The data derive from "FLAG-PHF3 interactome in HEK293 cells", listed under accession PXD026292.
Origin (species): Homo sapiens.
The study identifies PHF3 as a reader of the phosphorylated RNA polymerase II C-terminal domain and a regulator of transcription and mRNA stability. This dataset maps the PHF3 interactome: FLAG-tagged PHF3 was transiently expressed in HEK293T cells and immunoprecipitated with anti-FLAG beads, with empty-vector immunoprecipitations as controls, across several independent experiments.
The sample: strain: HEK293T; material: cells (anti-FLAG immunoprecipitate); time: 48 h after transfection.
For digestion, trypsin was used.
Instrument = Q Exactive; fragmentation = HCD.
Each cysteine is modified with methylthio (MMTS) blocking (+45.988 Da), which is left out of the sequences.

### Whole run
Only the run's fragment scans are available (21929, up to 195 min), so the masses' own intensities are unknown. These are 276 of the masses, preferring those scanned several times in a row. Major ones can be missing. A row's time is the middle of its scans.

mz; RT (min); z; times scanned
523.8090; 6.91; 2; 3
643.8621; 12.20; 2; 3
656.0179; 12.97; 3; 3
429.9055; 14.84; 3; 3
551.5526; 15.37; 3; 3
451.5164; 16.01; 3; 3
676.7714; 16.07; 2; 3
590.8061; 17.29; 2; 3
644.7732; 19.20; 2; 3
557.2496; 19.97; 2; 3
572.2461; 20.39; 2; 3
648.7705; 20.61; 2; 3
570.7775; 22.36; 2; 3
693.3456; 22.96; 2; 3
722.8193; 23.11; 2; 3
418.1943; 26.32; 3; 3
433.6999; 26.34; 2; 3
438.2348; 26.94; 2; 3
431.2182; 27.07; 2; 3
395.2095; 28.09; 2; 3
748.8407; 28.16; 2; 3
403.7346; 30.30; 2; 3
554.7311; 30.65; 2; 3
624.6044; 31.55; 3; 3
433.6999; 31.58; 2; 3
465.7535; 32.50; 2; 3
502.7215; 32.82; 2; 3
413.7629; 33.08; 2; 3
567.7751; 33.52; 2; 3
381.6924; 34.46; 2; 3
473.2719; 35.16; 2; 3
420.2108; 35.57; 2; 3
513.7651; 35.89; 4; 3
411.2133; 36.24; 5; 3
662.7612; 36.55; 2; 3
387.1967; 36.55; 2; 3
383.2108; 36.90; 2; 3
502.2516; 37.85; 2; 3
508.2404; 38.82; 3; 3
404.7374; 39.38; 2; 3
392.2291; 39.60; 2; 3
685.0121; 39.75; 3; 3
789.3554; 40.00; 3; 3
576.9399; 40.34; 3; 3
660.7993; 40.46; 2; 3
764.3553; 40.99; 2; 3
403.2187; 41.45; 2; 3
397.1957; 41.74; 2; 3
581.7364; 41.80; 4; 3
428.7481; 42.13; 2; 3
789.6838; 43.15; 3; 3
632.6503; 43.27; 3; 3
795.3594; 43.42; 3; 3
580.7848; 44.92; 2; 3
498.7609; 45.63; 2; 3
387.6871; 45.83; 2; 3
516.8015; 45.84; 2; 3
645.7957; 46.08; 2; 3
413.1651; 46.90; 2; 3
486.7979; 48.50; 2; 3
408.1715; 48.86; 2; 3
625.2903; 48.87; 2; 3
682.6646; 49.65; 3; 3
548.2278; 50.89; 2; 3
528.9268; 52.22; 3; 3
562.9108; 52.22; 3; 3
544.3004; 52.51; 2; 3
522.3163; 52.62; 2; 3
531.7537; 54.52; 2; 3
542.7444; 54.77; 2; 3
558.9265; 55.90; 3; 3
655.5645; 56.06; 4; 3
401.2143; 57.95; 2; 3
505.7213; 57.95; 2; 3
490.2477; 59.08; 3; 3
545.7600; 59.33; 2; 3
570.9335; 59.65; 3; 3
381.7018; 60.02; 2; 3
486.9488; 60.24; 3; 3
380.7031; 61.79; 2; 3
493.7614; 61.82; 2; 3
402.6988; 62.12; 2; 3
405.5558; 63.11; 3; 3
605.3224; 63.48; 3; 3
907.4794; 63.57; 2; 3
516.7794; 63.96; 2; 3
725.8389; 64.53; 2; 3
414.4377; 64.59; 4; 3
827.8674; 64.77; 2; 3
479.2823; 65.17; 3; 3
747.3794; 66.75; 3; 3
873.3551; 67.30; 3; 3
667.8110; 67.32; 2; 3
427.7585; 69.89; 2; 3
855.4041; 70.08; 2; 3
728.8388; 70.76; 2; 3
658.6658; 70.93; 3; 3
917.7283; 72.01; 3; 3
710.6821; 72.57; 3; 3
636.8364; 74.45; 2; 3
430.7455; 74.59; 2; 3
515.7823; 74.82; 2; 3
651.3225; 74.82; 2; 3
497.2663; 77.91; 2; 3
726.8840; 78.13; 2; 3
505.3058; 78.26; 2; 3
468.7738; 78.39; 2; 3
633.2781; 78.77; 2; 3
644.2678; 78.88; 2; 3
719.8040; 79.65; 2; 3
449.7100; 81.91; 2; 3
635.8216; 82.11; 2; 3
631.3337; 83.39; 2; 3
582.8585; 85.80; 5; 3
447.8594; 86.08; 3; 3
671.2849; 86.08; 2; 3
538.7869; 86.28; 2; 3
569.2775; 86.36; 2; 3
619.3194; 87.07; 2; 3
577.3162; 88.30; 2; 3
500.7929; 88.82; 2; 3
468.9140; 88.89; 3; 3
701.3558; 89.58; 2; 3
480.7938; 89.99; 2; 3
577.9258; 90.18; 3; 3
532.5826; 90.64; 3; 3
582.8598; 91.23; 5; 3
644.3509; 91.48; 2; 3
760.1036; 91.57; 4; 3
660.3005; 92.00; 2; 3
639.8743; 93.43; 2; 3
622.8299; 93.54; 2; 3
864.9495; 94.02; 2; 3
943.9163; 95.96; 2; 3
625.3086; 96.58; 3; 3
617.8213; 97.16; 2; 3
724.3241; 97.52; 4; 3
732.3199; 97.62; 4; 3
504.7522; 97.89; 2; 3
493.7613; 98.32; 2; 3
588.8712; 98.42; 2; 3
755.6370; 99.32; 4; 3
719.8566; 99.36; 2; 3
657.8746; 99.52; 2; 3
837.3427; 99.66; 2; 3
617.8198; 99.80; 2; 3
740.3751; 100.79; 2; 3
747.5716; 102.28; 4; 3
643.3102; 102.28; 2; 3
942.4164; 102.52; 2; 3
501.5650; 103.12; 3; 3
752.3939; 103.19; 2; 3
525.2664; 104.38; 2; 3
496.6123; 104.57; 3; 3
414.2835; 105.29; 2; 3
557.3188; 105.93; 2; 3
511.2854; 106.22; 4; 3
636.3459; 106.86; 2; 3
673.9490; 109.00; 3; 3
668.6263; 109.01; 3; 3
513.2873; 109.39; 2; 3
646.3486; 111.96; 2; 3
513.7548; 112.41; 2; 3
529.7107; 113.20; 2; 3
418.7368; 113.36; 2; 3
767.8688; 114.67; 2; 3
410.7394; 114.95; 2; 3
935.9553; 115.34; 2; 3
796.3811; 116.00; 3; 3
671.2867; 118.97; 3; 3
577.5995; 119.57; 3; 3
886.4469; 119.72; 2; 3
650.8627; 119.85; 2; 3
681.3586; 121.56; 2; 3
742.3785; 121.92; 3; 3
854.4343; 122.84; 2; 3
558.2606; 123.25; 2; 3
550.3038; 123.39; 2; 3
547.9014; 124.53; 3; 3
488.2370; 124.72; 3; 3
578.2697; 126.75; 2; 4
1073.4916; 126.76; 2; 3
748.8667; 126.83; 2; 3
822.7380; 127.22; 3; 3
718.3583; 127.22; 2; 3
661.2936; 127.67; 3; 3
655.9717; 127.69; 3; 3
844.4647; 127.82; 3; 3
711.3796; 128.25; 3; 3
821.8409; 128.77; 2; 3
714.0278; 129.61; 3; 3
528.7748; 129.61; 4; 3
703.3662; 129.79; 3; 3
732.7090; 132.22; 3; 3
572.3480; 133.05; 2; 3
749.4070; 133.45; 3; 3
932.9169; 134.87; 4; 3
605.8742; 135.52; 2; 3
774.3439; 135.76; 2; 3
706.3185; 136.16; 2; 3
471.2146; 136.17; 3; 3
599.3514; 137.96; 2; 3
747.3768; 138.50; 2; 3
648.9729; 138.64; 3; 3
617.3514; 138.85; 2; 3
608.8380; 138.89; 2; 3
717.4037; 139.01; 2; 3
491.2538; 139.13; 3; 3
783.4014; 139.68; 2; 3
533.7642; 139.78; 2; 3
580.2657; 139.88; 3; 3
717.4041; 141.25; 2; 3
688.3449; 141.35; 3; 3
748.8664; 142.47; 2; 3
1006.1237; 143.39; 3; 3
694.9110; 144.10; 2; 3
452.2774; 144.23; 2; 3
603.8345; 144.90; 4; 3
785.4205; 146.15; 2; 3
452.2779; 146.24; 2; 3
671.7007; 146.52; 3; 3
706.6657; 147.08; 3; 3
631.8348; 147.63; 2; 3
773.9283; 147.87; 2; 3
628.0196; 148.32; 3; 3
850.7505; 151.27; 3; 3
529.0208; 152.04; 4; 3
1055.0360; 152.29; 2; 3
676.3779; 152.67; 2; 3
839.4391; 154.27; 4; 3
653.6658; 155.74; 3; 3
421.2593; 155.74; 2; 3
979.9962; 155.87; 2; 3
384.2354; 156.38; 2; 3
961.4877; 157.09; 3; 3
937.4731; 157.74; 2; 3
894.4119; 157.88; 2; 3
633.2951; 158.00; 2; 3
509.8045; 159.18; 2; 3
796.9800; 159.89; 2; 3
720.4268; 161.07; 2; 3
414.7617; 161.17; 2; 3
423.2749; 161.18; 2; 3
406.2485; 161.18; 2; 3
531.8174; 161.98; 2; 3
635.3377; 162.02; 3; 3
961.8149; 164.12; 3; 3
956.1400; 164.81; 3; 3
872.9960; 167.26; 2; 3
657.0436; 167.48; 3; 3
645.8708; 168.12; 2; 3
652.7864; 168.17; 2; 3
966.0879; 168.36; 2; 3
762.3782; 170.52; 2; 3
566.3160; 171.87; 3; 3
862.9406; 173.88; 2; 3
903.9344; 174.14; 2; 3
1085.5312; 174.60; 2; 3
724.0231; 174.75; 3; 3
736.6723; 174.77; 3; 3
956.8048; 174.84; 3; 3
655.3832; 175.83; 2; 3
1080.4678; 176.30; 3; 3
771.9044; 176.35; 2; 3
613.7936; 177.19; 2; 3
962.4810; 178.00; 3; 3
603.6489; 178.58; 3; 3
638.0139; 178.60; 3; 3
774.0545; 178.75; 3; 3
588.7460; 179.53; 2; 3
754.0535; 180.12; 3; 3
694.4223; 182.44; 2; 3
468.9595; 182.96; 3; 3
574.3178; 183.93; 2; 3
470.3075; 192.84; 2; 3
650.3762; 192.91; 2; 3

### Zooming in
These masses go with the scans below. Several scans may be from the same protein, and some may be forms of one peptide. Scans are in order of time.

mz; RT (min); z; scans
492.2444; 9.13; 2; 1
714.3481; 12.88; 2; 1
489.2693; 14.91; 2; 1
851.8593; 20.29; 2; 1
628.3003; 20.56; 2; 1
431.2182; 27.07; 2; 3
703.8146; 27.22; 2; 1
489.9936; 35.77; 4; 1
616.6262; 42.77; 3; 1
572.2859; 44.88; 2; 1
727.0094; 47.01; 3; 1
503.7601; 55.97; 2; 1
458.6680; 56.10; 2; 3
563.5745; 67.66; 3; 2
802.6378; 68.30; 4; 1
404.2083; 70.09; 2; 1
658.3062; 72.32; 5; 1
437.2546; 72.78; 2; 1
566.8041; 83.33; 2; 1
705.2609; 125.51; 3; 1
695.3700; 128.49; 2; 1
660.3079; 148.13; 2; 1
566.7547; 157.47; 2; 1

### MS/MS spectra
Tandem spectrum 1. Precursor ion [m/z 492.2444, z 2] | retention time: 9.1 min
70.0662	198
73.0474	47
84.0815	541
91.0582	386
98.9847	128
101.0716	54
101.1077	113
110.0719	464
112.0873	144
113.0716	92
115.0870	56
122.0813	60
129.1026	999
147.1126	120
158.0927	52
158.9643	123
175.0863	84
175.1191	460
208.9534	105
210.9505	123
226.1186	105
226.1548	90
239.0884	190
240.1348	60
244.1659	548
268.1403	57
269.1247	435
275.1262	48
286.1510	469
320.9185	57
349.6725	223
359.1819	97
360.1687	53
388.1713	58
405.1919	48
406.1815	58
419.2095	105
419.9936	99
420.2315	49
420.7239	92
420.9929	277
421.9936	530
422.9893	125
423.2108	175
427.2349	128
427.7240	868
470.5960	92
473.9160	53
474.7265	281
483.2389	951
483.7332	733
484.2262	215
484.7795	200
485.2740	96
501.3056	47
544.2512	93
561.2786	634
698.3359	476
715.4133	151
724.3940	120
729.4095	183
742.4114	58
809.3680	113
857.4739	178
Fragment matches: 70.0662 = imm(P); 110.0719 = imm(H); 112.0873 = imm(R-NH3); 158.0927 = y1-NH3; 175.1191 = y1; 268.1403 = b2-H2O; 269.1247 = b2-NH3; 286.1510 = b2; 349.6725 = y5++; 359.1819 = y2-H2O; 360.1687 = y2-NH3; 405.1919 = b6++; 406.1815 = b3-NH3; 419.2095 = y6-NH3++; 423.2108 = b3; 427.7240 = y6++; 483.2389 = precursor-H2O++; 483.7332 = precursor-NH3++; 544.2512 = y4-NH3; 561.2786 = y4; 698.3359 = y5; 809.3680 = b6
Assignment: ERHPSW(+15.99)R - tentative, 60% or none of these - tentative, 40%

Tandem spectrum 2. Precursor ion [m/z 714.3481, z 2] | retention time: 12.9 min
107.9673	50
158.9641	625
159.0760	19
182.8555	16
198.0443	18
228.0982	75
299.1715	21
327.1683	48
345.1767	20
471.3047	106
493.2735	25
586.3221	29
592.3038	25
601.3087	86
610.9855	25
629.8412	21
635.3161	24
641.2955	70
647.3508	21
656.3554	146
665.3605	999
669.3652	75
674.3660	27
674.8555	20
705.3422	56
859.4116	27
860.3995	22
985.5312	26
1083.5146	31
Fragment matches: 159.0760 = b2; 228.0982 = b3-H2O; 327.1683 = b4-H2O; 345.1767 = b4; 471.3047 = y4; 493.2735 = y9-H3PO4++; 586.3221 = y11-H3PO4++; 592.3038 = b12-H3PO4++; 629.8412 = y12-H3PO4++; 635.3161 = y11++; 641.2955 = b12++; 665.3605 = precursor-H3PO4++; 669.3652 = y6-H3PO4; 705.3422 = precursor-H2O++; 859.4116 = b9-H3PO4; 985.5312 = y9-H3PO4; 1083.5146 = y9
Assignment: ASSVSTKES(+79.97)PARK - fairly confident, 85% or ASSVS(+79.97)TKESPARK - doubtful, 5%
These differ only in where the modification sits.

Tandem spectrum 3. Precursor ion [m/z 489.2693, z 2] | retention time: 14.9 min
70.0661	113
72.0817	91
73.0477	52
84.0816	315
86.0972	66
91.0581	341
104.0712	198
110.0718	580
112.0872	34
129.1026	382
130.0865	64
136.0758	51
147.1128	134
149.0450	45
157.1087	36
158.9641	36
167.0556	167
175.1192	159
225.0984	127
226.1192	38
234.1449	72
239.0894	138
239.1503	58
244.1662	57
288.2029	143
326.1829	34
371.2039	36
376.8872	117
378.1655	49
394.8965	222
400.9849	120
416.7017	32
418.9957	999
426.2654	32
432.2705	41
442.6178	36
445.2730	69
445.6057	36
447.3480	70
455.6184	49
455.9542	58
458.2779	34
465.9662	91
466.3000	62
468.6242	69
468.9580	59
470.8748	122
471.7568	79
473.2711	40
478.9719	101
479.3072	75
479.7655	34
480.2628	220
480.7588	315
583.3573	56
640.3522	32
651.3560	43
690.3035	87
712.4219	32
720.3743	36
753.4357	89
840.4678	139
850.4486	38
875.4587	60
Fragment matches: 72.0817 = imm(V); 86.0972 = imm(L/I); 110.0718 = imm(H); 112.0872 = imm(R-NH3); 157.1087 = y1-H2O; 175.1192 = y1; 225.0984 = b2; 480.2628 = precursor-H2O++; 480.7588 = precursor-NH3++; 640.3522 = y5; 753.4357 = y6; 840.4678 = y7
Assignment: HSLQVHTR - fairly confident, 95%

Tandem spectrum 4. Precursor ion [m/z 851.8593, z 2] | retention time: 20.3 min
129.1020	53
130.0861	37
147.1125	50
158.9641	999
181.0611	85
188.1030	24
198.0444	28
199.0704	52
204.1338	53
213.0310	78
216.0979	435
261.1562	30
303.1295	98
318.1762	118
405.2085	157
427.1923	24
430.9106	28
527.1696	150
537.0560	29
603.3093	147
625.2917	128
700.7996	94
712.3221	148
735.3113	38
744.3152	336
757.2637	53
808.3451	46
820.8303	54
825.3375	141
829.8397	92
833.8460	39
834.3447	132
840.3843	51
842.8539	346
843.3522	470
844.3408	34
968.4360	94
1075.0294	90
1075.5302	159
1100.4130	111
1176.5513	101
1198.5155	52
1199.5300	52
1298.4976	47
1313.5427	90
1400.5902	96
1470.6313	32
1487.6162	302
Fragment matches: 129.1020 = y1-H2O; 130.0861 = y1-NH3; 147.1125 = y1; 188.1030 = a2; 199.0704 = b2-NH3; 204.1338 = y2; 216.0979 = b2; 261.1562 = y3; 303.1295 = b3; 318.1762 = y4; 405.2085 = y5; 527.1696 = b5; 603.3093 = y7; 700.7996 = y14++; 735.3113 = y15-H2O++; 744.3152 = y15++; 757.2637 = b7; 808.3451 = y16++; 842.8539 = precursor-H2O++; 843.3522 = precursor-NH3++; 1100.4130 = b10; 1176.5513 = y12; 1298.4976 = b12; 1313.5427 = y13; 1400.5902 = y14; 1487.6162 = y15
Assignment: SQSSDTEQQSPTSGGGK plus a sodium ion in place of a proton (+21.982 Da), site not determined - fairly confident, 90%

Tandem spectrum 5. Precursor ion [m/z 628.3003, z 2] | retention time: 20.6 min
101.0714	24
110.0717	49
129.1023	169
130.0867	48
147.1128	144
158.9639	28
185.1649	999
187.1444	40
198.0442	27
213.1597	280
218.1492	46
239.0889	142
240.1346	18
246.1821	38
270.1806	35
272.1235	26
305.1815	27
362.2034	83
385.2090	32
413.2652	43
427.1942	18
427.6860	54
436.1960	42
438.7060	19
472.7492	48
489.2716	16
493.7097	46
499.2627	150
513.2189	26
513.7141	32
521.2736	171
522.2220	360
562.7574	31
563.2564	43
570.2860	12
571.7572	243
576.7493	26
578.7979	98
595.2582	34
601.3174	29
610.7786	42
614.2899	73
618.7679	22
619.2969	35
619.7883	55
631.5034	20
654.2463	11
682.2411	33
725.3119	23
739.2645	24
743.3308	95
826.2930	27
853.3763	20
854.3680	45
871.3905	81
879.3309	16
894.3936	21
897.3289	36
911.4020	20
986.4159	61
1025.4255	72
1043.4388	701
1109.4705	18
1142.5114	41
Fragment matches: 101.0714 = imm(Q); 110.0717 = imm(H); 129.1023 = y1-H2O; 130.0867 = y1-NH3; 147.1128 = y1; 185.1649 = a2; 213.1597 = b2; 218.1492 = y2; 270.1806 = b3; 272.1235 = int VGD; 305.1815 = y3; 362.2034 = y4; 385.2090 = b4; 427.1942 = y8-H2O++; 427.6860 = y8-NH3++; 436.1960 = y8++; 493.7097 = y9++; 499.2627 = y5; 513.2189 = y10-H2O++; 513.7141 = y10-NH3++; 522.2220 = y10++; 562.7574 = y11-H2O++; 563.2564 = y11-H2O++ 13C; 571.7572 = y11++; 614.2899 = y6; 619.2969 = precursor-H2O++; 619.7883 = precursor-NH3++; 743.3308 = y7; 853.3763 = y8-H2O; 854.3680 = y8-NH3; 871.3905 = y8; 894.3936 = b8; 986.4159 = y9; 1025.4255 = y10-H2O; 1043.4388 = y10; 1142.5114 = y11
Assignment: LVGDQEDHGSAK - confident, 99%

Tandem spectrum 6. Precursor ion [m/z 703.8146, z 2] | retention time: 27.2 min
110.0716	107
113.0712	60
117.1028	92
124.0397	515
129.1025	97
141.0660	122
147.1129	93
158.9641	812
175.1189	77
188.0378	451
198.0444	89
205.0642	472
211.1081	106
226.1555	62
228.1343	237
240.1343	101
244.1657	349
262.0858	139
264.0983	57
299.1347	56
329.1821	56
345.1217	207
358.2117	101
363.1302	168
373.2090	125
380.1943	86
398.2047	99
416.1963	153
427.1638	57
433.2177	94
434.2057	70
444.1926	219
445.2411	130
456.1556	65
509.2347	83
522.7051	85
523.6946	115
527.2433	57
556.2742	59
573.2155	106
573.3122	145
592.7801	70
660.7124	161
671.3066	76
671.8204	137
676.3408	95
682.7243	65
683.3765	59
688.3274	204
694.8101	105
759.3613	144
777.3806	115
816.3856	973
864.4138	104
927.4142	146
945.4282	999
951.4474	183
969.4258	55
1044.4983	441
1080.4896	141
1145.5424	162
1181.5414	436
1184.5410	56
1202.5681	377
Fragment matches: -
Assignment: unidentified

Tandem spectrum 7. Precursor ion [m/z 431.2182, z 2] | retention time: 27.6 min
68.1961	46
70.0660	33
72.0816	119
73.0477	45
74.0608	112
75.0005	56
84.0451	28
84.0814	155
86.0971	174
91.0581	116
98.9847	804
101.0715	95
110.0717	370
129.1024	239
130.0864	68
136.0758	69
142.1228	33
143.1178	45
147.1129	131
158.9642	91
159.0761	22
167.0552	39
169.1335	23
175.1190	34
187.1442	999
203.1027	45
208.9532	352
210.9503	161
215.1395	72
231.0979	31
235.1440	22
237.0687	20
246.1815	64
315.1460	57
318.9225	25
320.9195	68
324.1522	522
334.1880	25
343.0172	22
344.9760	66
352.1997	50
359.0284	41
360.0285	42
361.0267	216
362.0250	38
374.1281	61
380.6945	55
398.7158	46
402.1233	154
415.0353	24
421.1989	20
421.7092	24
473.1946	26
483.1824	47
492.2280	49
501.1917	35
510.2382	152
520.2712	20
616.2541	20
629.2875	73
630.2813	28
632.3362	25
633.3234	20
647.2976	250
Fragment matches: 74.0608 = a1; 84.0814 = imm(K-NH3); 86.0971 = imm(L/I); 110.0717 = imm(H); 129.1024 = y1-H2O; 130.0864 = y1-NH3; 147.1129 = y1; 187.1442 = a2; 215.1395 = b2; 315.1460 = y5-H2O++; 324.1522 = y5++; 334.1880 = b3-H2O; 352.1997 = b3; 380.6945 = y6++; 492.2280 = y4-H2O; 501.1917 = int HLTC; 510.2382 = y4; 629.2875 = y5-H2O; 630.2813 = y5-NH3; 647.2976 = y5
Assignment: TLHLTCK - fairly confident, 85% or none of these - doubtful, 15%

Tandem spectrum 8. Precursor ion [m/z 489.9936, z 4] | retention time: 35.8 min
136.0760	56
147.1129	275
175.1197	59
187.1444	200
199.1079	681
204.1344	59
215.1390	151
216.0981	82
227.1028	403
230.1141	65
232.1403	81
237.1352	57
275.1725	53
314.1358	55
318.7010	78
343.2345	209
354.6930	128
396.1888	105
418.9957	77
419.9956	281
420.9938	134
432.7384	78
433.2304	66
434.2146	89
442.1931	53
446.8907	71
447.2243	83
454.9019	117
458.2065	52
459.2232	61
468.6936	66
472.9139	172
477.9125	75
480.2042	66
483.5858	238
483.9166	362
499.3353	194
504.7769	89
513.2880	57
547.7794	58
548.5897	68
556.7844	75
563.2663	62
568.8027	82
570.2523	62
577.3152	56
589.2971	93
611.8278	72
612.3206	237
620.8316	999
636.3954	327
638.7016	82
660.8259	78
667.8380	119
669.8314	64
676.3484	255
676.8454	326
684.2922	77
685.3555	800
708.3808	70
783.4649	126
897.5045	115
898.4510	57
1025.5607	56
Fragment matches: 147.1129 = y1; 187.1444 = a2; 204.1344 = y2; 215.1390 = b2; 275.1725 = y3; 354.6930 = y7++; 548.5897 = y16+++; 556.7844 = y11-H2O++; 708.3808 = y7
Assignment: TLVHSSSDGHIDPQHAAGK - fairly confident, 90%

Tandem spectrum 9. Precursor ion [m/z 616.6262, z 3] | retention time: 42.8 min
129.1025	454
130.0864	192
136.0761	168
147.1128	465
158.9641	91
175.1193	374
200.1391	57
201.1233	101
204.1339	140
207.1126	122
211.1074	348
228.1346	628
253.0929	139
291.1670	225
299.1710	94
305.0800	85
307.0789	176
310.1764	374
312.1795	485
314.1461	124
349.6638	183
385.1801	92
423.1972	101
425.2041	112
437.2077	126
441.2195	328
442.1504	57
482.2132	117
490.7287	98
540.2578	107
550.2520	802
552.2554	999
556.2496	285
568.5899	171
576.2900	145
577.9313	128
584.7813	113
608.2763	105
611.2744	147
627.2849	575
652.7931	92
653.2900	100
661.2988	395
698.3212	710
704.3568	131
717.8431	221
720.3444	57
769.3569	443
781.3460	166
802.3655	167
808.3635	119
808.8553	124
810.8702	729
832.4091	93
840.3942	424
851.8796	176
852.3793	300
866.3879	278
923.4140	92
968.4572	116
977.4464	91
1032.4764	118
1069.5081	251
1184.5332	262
Fragment matches: 175.1193 = y1; 200.1391 = a2; 211.1074 = b2-NH3; 228.1346 = b2; 253.0929 = int HD; 299.1710 = b3; 312.1795 = y2; 314.1461 = y5++; 349.6638 = y6++; 385.1801 = y7++; 441.2195 = y3; 540.2578 = b10++; 556.2496 = y4; 627.2849 = y5; 652.7931 = y12-NH3++; 653.2900 = y12-NH3++ 13C; 661.2988 = y12++; 698.3212 = y6; 717.8431 = y13++; 769.3569 = y7; 802.3655 = y15-NH3++; 810.8702 = y15++; 840.3942 = y8; 866.3879 = y16-NH3++; 968.4572 = y9; 1069.5081 = y10; 1184.5332 = y11
Assignment: VQADIHDTQAAAADEHR - confident, 99%

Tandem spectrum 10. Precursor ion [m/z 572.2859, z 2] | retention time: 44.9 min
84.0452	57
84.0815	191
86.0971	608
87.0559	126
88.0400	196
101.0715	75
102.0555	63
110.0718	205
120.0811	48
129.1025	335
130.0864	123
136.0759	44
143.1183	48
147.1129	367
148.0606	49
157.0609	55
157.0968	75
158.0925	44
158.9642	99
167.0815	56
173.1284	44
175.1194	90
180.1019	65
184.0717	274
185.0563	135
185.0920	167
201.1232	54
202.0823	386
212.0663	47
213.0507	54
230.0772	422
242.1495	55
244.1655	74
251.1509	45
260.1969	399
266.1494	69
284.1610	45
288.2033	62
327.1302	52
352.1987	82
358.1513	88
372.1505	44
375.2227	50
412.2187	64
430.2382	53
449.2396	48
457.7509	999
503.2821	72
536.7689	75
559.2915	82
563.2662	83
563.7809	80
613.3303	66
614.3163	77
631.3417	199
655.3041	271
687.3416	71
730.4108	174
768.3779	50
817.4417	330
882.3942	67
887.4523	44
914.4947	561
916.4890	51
Fragment matches: 84.0452 = imm(Q-NH3); 84.0815 = imm(K-NH3); 86.0971 = imm(L/I); 87.0559 = a1; 88.0400 = imm(D); 101.0715 = imm(Q); 129.1025 = y1-H2O; 130.0864 = y1-NH3; 147.1129 = y1; 157.0968 = int PS-CO; 167.0815 = int PS-H2O; 185.0920 = int PS; 202.0823 = a2; 212.0663 = b2-H2O; 213.0507 = b2-NH3; 230.0772 = b2; 260.1969 = y2; 266.1494 = int PSV-H2O; 284.1610 = int PSV; 327.1302 = b3; 372.1505 = int QQD; 375.2227 = y3; 412.2187 = int PSVQ; 449.2396 = y8-NH3++; 457.7509 = y8++; 503.2821 = y4; 613.3303 = y5-H2O; 614.3163 = y5-NH3; 631.3417 = y5; 655.3041 = int PSVQQD; 730.4108 = y6; 817.4417 = y7; 914.4947 = y8
Assignment: NDPSVQQDIK - confident, 99%

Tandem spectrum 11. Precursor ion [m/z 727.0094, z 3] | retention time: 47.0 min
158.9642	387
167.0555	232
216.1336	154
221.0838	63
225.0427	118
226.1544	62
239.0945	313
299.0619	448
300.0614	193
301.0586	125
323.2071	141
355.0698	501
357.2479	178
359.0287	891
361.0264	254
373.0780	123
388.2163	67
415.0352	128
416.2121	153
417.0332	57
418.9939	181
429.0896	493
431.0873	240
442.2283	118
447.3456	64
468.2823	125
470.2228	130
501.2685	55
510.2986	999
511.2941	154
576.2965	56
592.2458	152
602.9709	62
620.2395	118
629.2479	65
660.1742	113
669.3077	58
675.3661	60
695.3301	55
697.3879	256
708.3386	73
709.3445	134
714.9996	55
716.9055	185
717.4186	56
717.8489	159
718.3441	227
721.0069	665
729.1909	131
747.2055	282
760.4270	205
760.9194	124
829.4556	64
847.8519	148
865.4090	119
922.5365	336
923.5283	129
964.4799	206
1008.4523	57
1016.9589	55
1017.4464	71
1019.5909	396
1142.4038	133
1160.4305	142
Fragment matches: 323.2071 = int KPP; 357.2479 = y3; 468.2823 = y4-NH3; 510.2986 = y9++; 620.2395 = b11-H2O++; 629.2479 = b11++; 660.1742 = b5; 697.3879 = y6; 716.9055 = y13++; 721.0069 = precursor-H2O+++; 729.1909 = b6-H2O; 747.2055 = b6; 760.4270 = y14++; 847.8519 = b15++; 922.5365 = y8; 1008.4523 = b18-NH3++; 1016.9589 = b18++; 1019.5909 = y9; 1160.4305 = b10
Assignment: EEDCHSPTSKPPKPDQPLK - fairly confident, 90%

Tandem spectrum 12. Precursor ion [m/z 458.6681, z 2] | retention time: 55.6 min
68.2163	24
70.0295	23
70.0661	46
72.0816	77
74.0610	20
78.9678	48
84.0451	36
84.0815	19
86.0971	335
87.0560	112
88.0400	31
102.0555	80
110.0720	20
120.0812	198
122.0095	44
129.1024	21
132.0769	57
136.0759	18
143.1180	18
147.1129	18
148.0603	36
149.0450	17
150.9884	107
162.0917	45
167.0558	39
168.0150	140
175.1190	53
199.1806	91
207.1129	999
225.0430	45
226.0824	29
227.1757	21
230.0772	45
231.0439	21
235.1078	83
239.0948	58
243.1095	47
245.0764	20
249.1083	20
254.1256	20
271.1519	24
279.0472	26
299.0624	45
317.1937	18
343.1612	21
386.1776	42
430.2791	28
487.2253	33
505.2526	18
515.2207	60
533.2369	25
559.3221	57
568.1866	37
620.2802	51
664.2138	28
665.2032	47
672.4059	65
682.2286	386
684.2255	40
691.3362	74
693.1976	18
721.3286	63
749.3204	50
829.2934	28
Fragment matches: 84.0451 = imm(E-H2O); 87.0560 = imm(N); 102.0555 = imm(E); 120.0812 = imm(F); 168.0150 = y1; 207.1129 = a2; 235.1078 = b2; 245.0764 = int N(+0.98)E; 271.1519 = int NR; 279.0472 = y2-H2O; 386.1776 = int NRN(+0.98); 505.2526 = b4; 515.2207 = int NRN(+0.98)E; 568.1866 = y4; 620.2802 = b5; 664.2138 = y5-H2O; 665.2032 = y5-NH3; 682.2286 = y5; 721.3286 = a6; 749.3204 = b6; 829.2934 = y6
Assignment: SFNRN(+0.98)EC - confident, 99%

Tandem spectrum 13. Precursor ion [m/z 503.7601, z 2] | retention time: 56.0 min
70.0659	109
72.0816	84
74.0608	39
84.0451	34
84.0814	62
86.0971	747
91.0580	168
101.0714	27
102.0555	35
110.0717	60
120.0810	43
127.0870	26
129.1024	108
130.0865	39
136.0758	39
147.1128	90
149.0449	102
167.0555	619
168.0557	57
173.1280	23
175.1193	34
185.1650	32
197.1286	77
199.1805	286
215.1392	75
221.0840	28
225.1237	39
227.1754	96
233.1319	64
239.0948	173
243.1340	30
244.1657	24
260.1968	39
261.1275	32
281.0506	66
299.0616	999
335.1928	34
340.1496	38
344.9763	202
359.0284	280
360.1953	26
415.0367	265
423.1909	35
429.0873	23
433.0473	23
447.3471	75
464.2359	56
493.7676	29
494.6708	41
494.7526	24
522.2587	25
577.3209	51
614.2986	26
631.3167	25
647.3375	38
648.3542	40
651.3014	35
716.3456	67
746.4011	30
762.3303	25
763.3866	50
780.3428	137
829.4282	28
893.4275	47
Fragment matches: 72.0816 = imm(V); 84.0451 = imm(E-H2O); 84.0814 = imm(K-NH3); 86.0971 = imm(L/I); 102.0555 = imm(E); 129.1024 = y1-H2O; 130.0865 = y1-NH3; 147.1128 = y1; 199.1805 = a2; 227.1754 = b2; 423.1909 = y3; 494.7526 = precursor-H2O++; 522.2587 = y4; 651.3014 = y5; 716.3456 = y6-CH4SO; 762.3303 = y6-H2O; 780.3428 = y6; 829.4282 = y7-CH4SO; 893.4275 = y7
Assignment: ILEEVM(+15.99)EK - confident, 99%

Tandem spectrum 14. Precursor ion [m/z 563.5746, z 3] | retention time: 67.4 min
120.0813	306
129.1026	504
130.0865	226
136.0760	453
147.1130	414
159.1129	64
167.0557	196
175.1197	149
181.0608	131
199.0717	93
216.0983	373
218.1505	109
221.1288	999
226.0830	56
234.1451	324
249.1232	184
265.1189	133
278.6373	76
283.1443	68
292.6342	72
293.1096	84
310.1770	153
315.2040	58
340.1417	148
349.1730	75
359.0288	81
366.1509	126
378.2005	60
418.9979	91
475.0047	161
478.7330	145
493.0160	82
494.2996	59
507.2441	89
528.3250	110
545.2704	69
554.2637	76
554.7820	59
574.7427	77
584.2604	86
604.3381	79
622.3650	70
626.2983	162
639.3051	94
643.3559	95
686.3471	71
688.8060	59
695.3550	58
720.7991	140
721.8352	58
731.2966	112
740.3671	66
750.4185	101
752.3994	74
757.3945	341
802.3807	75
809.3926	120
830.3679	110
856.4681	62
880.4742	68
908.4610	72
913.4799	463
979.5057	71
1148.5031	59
Fragment matches: 120.0813 = imm(F); 129.1026 = y1-H2O; 130.0865 = y1-NH3; 136.0760 = imm(Y); 147.1130 = y1; 221.1288 = a2; 234.1451 = y2; 249.1232 = b2; 349.1730 = y3; 574.7427 = y10++; 686.3471 = y6; 688.8060 = y12-CH4SO++; 720.7991 = y12++; 740.3671 = y7-NH3; 757.3945 = y7; 1148.5031 = y10
Assignment: TFYEDEM(+15.99)ASHLDSK - confident, 99%

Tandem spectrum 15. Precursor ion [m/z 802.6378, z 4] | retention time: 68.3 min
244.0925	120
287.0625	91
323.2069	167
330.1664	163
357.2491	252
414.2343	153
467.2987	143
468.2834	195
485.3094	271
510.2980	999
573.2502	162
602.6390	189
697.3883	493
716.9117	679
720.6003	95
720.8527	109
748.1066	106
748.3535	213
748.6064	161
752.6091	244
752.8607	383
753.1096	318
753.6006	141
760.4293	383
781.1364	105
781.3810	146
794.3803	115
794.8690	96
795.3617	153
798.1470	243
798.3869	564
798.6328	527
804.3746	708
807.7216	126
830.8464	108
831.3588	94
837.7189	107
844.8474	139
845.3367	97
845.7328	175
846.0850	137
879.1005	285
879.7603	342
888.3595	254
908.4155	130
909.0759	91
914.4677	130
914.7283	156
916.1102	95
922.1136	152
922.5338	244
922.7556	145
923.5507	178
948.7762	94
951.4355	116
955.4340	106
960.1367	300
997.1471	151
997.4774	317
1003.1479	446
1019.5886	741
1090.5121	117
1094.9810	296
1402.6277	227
Compared with scan 11, the neutral mass is about 1028.52 Da heavier. Shared peaks include that scan's y3, y6, y8, y9, y9++, y13++ and y14++.
Fragment matches: 244.0925 = int EN; 287.0625 = int CH; 323.2069 = int KPP; 330.1664 = b3; 357.2491 = y3; 414.2343 = int PTSK; 467.2987 = y4-H2O; 468.2834 = y4-NH3; 485.3094 = y4; 510.2980 = y9++; 573.2502 = b5; 602.6390 = y16+++; 697.3883 = y6; 716.9117 = y13++; 752.6091 = y26++++; 752.8607 = y26++++ 13C; 753.1096 = y26++++ 13C2; 760.4293 = y14++; 798.3869 = precursor-NH3++++; 798.6328 = precursor-NH3++++ 13C; 807.7216 = y21+++; 837.7189 = b22+++; 844.8474 = b14++; 879.1005 = y23+++; 888.3595 = b15++; 908.4155 = b24+++; 922.1136 = y24+++; 922.5338 = y8; 960.1367 = y25+++; 1003.1479 = y26+++; 1019.5886 = y9; 1094.9810 = b19++; 1402.6277 = b12
Assignment: SLENETLNKEEDCHSPTSKPPKPDQPLK - fairly confident, 90%

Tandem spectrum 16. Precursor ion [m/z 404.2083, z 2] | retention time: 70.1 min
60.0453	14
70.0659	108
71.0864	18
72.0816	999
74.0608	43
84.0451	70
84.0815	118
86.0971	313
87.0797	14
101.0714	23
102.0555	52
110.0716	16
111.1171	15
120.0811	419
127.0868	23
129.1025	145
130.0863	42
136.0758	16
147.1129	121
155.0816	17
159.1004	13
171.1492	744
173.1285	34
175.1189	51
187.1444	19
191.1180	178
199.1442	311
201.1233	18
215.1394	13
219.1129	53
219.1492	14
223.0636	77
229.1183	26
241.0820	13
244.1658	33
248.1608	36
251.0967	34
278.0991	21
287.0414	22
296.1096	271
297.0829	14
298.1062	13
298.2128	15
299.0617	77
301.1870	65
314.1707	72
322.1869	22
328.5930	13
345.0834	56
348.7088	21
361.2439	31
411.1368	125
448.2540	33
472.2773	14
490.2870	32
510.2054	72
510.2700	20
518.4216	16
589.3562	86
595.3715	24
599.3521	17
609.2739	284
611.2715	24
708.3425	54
Fragment matches: 72.0816 = imm(V); 84.0815 = imm(K-NH3); 129.1025 = y1-H2O; 130.0863 = y1-NH3; 147.1129 = y1; 171.1492 = a2; 199.1442 = b2; 278.0991 = y2-H2O; 296.1096 = y2; 298.2128 = b3; 314.1707 = int VVD; 411.1368 = y3; 510.2054 = y4; 609.2739 = y5; 708.3425 = y6
Assignment: VVVVDCK - confident, 99%

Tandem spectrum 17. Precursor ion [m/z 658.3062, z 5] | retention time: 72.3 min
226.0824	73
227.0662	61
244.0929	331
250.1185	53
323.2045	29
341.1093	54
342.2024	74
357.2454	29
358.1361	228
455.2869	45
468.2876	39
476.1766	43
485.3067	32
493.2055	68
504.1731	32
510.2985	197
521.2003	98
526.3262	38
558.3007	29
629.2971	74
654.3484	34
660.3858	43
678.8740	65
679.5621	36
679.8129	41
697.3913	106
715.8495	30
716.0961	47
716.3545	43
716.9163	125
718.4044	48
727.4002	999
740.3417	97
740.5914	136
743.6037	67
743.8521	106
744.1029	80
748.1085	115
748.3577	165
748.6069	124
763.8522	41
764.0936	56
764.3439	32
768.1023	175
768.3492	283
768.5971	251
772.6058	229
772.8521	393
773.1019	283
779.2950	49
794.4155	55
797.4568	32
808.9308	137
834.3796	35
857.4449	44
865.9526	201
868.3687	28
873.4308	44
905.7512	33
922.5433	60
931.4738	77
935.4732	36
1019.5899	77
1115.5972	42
Fragment matches: 357.2454 = y3; 468.2876 = y4-NH3; 485.3067 = y4; 510.2985 = y9++; 629.2971 = y16+++; 697.3913 = y6; 716.9163 = y13++; 834.3796 = y21+++; 905.7512 = y23+++; 922.5433 = y8; 1019.5899 = y9
Assignment: SLENETLNKEEDCHS(+79.97)PTSKPPKPDQPLK - tentative, 40% or S(+79.97)LENETLNKEEDCHSPTSKPPKPDQPLK - doubtful, 20% or none of these - tentative, 40%
These differ only in where the modification sits.

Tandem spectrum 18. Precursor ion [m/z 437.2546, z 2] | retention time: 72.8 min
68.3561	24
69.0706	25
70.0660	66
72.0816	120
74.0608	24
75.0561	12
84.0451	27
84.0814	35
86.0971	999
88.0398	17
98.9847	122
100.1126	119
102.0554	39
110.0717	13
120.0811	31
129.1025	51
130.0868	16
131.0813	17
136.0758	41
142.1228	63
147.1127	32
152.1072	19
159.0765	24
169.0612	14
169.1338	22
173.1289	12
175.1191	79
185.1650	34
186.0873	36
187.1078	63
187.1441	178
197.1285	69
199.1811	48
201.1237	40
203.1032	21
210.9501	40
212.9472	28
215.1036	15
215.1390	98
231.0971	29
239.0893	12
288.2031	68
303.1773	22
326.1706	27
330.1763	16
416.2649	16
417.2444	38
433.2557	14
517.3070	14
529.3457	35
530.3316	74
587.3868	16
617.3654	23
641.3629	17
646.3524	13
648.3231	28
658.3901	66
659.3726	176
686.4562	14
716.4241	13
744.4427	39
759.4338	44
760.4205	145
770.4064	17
Fragment matches: 74.0608 = imm(T); 84.0451 = imm(E-H2O); 86.0971 = imm(L/I); 102.0554 = imm(E); 175.1191 = y1; 187.1441 = a2; 197.1285 = b2-H2O; 203.1032 = int TE-CO; 215.1390 = b2; 231.0971 = int TE; 288.2031 = y2; 326.1706 = b3-H2O; 417.2444 = y3; 530.3316 = y4; 641.3629 = y5-H2O; 659.3726 = y5; 760.4205 = y6
Assignment: ITEIELR - tentative, 45% or LTELQ(+0.98)LR - tentative, 40%
More than one peptide fits the precursor and some of the fragments.

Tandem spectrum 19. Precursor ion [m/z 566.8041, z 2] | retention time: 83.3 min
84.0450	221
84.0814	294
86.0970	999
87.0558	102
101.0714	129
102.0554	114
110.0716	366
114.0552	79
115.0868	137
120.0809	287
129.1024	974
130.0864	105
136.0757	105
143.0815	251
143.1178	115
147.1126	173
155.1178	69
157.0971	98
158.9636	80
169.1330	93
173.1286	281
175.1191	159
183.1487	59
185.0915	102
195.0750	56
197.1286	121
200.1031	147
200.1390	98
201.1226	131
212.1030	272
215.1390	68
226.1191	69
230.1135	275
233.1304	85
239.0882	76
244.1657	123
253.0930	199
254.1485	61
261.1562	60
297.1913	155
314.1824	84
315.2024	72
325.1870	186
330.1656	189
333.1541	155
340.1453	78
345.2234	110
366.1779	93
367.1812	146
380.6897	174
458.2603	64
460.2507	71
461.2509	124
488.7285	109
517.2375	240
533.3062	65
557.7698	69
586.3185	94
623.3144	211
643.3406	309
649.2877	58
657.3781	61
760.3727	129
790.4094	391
Fragment matches: 84.0814 = imm(K-NH3); 86.0970 = imm(L/I); 115.0868 = a2; 120.0809 = imm(F); 143.0815 = b2; 212.1030 = b3-H2O; 230.1135 = b3; 297.1913 = int AKP; 314.1824 = int GGAK; 325.1870 = b4-H2O; 330.1656 = y3; 333.1541 = int FGGA; 458.2603 = y4; 586.3185 = y6; 643.3406 = y7; 790.4094 = y8
Assignment: AASIFGGAKPVD - confident, 99%

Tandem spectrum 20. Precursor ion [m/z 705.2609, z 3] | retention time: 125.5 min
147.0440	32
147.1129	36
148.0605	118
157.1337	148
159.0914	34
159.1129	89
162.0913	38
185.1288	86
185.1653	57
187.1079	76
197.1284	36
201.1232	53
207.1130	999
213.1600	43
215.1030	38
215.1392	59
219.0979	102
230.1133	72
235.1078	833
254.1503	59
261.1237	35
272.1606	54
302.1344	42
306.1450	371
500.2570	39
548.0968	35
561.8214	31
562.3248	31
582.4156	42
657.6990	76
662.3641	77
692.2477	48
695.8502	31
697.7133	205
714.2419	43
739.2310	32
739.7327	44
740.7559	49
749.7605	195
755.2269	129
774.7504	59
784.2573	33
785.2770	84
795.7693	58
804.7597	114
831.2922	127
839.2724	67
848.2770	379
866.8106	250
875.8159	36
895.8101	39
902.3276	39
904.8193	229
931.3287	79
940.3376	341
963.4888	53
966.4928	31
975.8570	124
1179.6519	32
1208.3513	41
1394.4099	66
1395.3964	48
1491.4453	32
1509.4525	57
Fragment matches: 148.0605 = y1; 207.1130 = a2; 219.0979 = y2; 235.1078 = b2; 254.1503 = int ALS-H2O; 272.1606 = int ALS; 302.1344 = int SVD; 306.1450 = b3; 1208.3513 = y10; 1394.4099 = y12; 1491.4453 = y13-H2O; 1509.4525 = y13
Assignment: YAALSVDGEDENEGEDYAE plus a calcium ion in place of two protons (+37.947 Da), site not determined - tentative, 40% or none of these - tentative, 60%

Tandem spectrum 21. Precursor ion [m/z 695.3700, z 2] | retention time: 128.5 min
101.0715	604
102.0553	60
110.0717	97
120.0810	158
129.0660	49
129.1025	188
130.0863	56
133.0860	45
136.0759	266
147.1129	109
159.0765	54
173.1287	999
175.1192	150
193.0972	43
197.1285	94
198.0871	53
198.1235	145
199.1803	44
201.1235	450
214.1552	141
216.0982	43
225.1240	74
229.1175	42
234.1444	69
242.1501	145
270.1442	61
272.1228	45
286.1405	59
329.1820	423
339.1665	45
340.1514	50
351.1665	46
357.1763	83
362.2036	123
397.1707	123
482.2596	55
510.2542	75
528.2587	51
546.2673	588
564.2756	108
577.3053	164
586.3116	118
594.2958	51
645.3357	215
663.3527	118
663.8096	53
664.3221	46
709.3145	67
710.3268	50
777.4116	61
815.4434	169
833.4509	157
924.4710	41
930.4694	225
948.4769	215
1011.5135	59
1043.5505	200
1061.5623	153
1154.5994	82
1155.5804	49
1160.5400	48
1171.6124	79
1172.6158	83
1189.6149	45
Fragment matches: 101.0715 = imm(Q); 129.0660 = int GA; 129.1025 = y1-H2O; 130.0863 = y1-NH3; 147.1129 = y1; 159.0765 = int AS; 173.1287 = a2; 198.0871 = int GAS-H2O; 201.1235 = b2; 214.1552 = int IQ-CO; 216.0982 = int GAS; 229.1175 = int LD; 234.1444 = y2; 242.1501 = int IQ; 286.1405 = int LDG; 329.1820 = b3; 357.1763 = int QLD; 362.2036 = y4; 546.2673 = y5-H2O; 564.2756 = y5; 586.3116 = y11-H2O++; 645.3357 = y6-H2O; 815.4434 = y8-H2O; 833.4509 = y8; 930.4694 = y9-H2O; 948.4769 = y9; 1011.5135 = b9-NH3; 1043.5505 = y10-H2O; 1061.5623 = y10; 1171.6124 = y11-H2O; 1172.6158 = y11-H2O 13C; 1189.6149 = y11
Assignment: SIQLDGLVW(+15.99)GASK - fairly confident, 90%

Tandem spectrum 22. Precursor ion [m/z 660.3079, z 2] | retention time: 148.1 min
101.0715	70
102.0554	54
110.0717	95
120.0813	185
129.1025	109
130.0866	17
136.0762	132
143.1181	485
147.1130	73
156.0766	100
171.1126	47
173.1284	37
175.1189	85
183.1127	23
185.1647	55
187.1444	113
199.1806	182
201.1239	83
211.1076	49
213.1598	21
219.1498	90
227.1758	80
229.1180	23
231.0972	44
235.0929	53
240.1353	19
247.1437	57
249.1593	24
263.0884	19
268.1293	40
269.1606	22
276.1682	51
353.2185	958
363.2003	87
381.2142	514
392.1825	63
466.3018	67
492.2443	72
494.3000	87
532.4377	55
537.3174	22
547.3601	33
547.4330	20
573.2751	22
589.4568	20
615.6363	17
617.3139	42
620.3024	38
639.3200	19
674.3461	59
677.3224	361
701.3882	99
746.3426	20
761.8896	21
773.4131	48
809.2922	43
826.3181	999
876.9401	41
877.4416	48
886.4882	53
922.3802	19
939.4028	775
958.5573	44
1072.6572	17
Fragment matches: 101.0715 = imm(Q); 102.0554 = imm(E); 143.1181 = int GI-CO; 171.1126 = int GI; 175.1189 = y1; 183.1127 = a2; 199.1806 = int II-CO; 211.1076 = b2; 227.1758 = int II; 235.0929 = int IC-CO; 240.1353 = a3; 263.0884 = int IC; 268.1293 = b3; 276.1682 = y2; 353.2185 = a4; 363.2003 = y3; 381.2142 = b4; 466.3018 = a5; 492.2443 = y4; 494.3000 = b5; 620.3024 = y5; 677.3224 = y6; 809.2922 = y7-NH3; 826.3181 = y7; 922.3802 = y8-NH3; 939.4028 = y8
Assignment: (-17.03)-QVGIICGQESTR - confident, 99%

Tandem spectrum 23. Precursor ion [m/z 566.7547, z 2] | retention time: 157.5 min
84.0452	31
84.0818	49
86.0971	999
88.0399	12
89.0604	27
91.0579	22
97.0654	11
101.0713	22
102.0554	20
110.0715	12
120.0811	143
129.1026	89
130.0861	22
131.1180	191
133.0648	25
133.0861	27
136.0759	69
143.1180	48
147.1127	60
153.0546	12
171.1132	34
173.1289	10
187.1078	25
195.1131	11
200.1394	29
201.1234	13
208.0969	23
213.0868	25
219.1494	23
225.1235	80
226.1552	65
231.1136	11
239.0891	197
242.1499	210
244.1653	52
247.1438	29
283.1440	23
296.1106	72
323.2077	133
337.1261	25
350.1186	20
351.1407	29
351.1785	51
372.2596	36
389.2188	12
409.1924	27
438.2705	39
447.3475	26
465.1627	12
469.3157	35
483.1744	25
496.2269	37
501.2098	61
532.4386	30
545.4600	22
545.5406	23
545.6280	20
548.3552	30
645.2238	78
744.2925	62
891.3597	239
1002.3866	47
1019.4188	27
Fragment matches: 84.0452 = imm(Q-NH3); 84.0818 = imm(K-NH3); 86.0971 = imm(L/I); 101.0713 = imm(Q); 120.0811 = imm(F); 129.1026 = y1-H2O; 130.0861 = y1-NH3; 147.1127 = y1; 173.1289 = int SL-CO; 201.1234 = int SL; 219.1494 = int FV-CO; 225.1235 = b2-NH3; 242.1499 = b2; 247.1438 = int FV; 296.1106 = y2; 350.1186 = int CSL; 389.2188 = b3; 409.1924 = y3; 483.1744 = int FVCS; 496.2269 = y4; 501.2098 = y8-H2O++; 645.2238 = y5; 744.2925 = y6; 891.3597 = y7; 1002.3866 = y8-NH3; 1019.4188 = y8
Assignment: IQFVCSLCK - confident, 99%

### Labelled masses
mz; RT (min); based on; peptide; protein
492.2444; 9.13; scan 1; ERHPSW(+15.99)R (uncertain); EIF4B, if the peptide is right
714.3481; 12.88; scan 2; ASSVSTKES(+79.97)PARK (site uncertain); TCOF1
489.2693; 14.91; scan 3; HSLQVHTR; ZBTB24
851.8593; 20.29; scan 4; SQSSDTEQQSPTSGGGK and a sodium ion in place of a proton (+21.982 Da), position not fixed by the fragments; EIF4B
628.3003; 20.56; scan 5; LVGDQEDHGSAK; ZBTB24
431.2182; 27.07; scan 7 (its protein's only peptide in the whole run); TLHLTCK; PSME4 (rests on one peptide)
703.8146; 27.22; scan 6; unassigned; -
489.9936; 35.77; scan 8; TLVHSSSDGHIDPQHAAGK; TAB3
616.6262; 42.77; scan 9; VQADIHDTQAAAADEHR; TAB3
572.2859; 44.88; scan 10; NDPSVQQDIK; HSPA5
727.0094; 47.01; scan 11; EEDCHSPTSKPPKPDQPLK; EIF4B
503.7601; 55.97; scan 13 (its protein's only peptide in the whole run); ILEEVM(+15.99)EK; LNPK (rests on one peptide)
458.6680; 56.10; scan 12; SFNRN(+0.98)EC; -
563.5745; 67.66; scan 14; TFYEDEM(+15.99)ASHLDSK; AKAP8L
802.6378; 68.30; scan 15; SLENETLNKEEDCHSPTSKPPKPDQPLK; EIF4B
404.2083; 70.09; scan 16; VVVVDCK; TIMM50
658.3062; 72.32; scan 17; SLENETLNKEEDCHS(+79.97)PTSKPPKPDQPLK (only a guess); EIF4B, if the peptide is right
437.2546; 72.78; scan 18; ITEIELR (only a guess); -
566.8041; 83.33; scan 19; AASIFGGAKPVD; EIF4B
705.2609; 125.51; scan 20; YAALSVDGEDENEGEDYAE plus a calcium ion in place of two protons (+37.947 Da), site not determined (only a guess); EIF4B, if the peptide is right
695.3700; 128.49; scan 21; SIQLDGLVW(+15.99)GASK; EEF1D
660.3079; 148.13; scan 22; (-17.03)-QVGIICGQESTR; TAB1
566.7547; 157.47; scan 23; IQFVCSLCK; AKAP8L

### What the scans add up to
- Scans 3 and 5: 2 peptides of Zinc finger and BTB domain-containing protein 24 (ZBTB24, O43167). These scans cover residues 269-280 and 335-342 of its 697 residues.
- Scans 4, 11, 15 and 19: 4 peptides of Eukaryotic translation initiation factor 4B (EIF4B, P23588). These scans cover residues 357-368, 445-472 and 495-511 of its 611 residues. Scans 1, 17 and 20 may belong here too.
- Scans 8 and 9: 2 peptides of TGF-beta-activated kinase 1 and MAP3K7-binding protein 3 (TAB3, Q8N5C8). These scans cover residues 97-115 and 650-666 of its 712 residues.
- Scans 14 and 23: 2 peptides of A-kinase anchor protein 8-like (AKAP8L, Q9ULX6). These scans cover residues 387-395 and 398-411 of its 646 residues.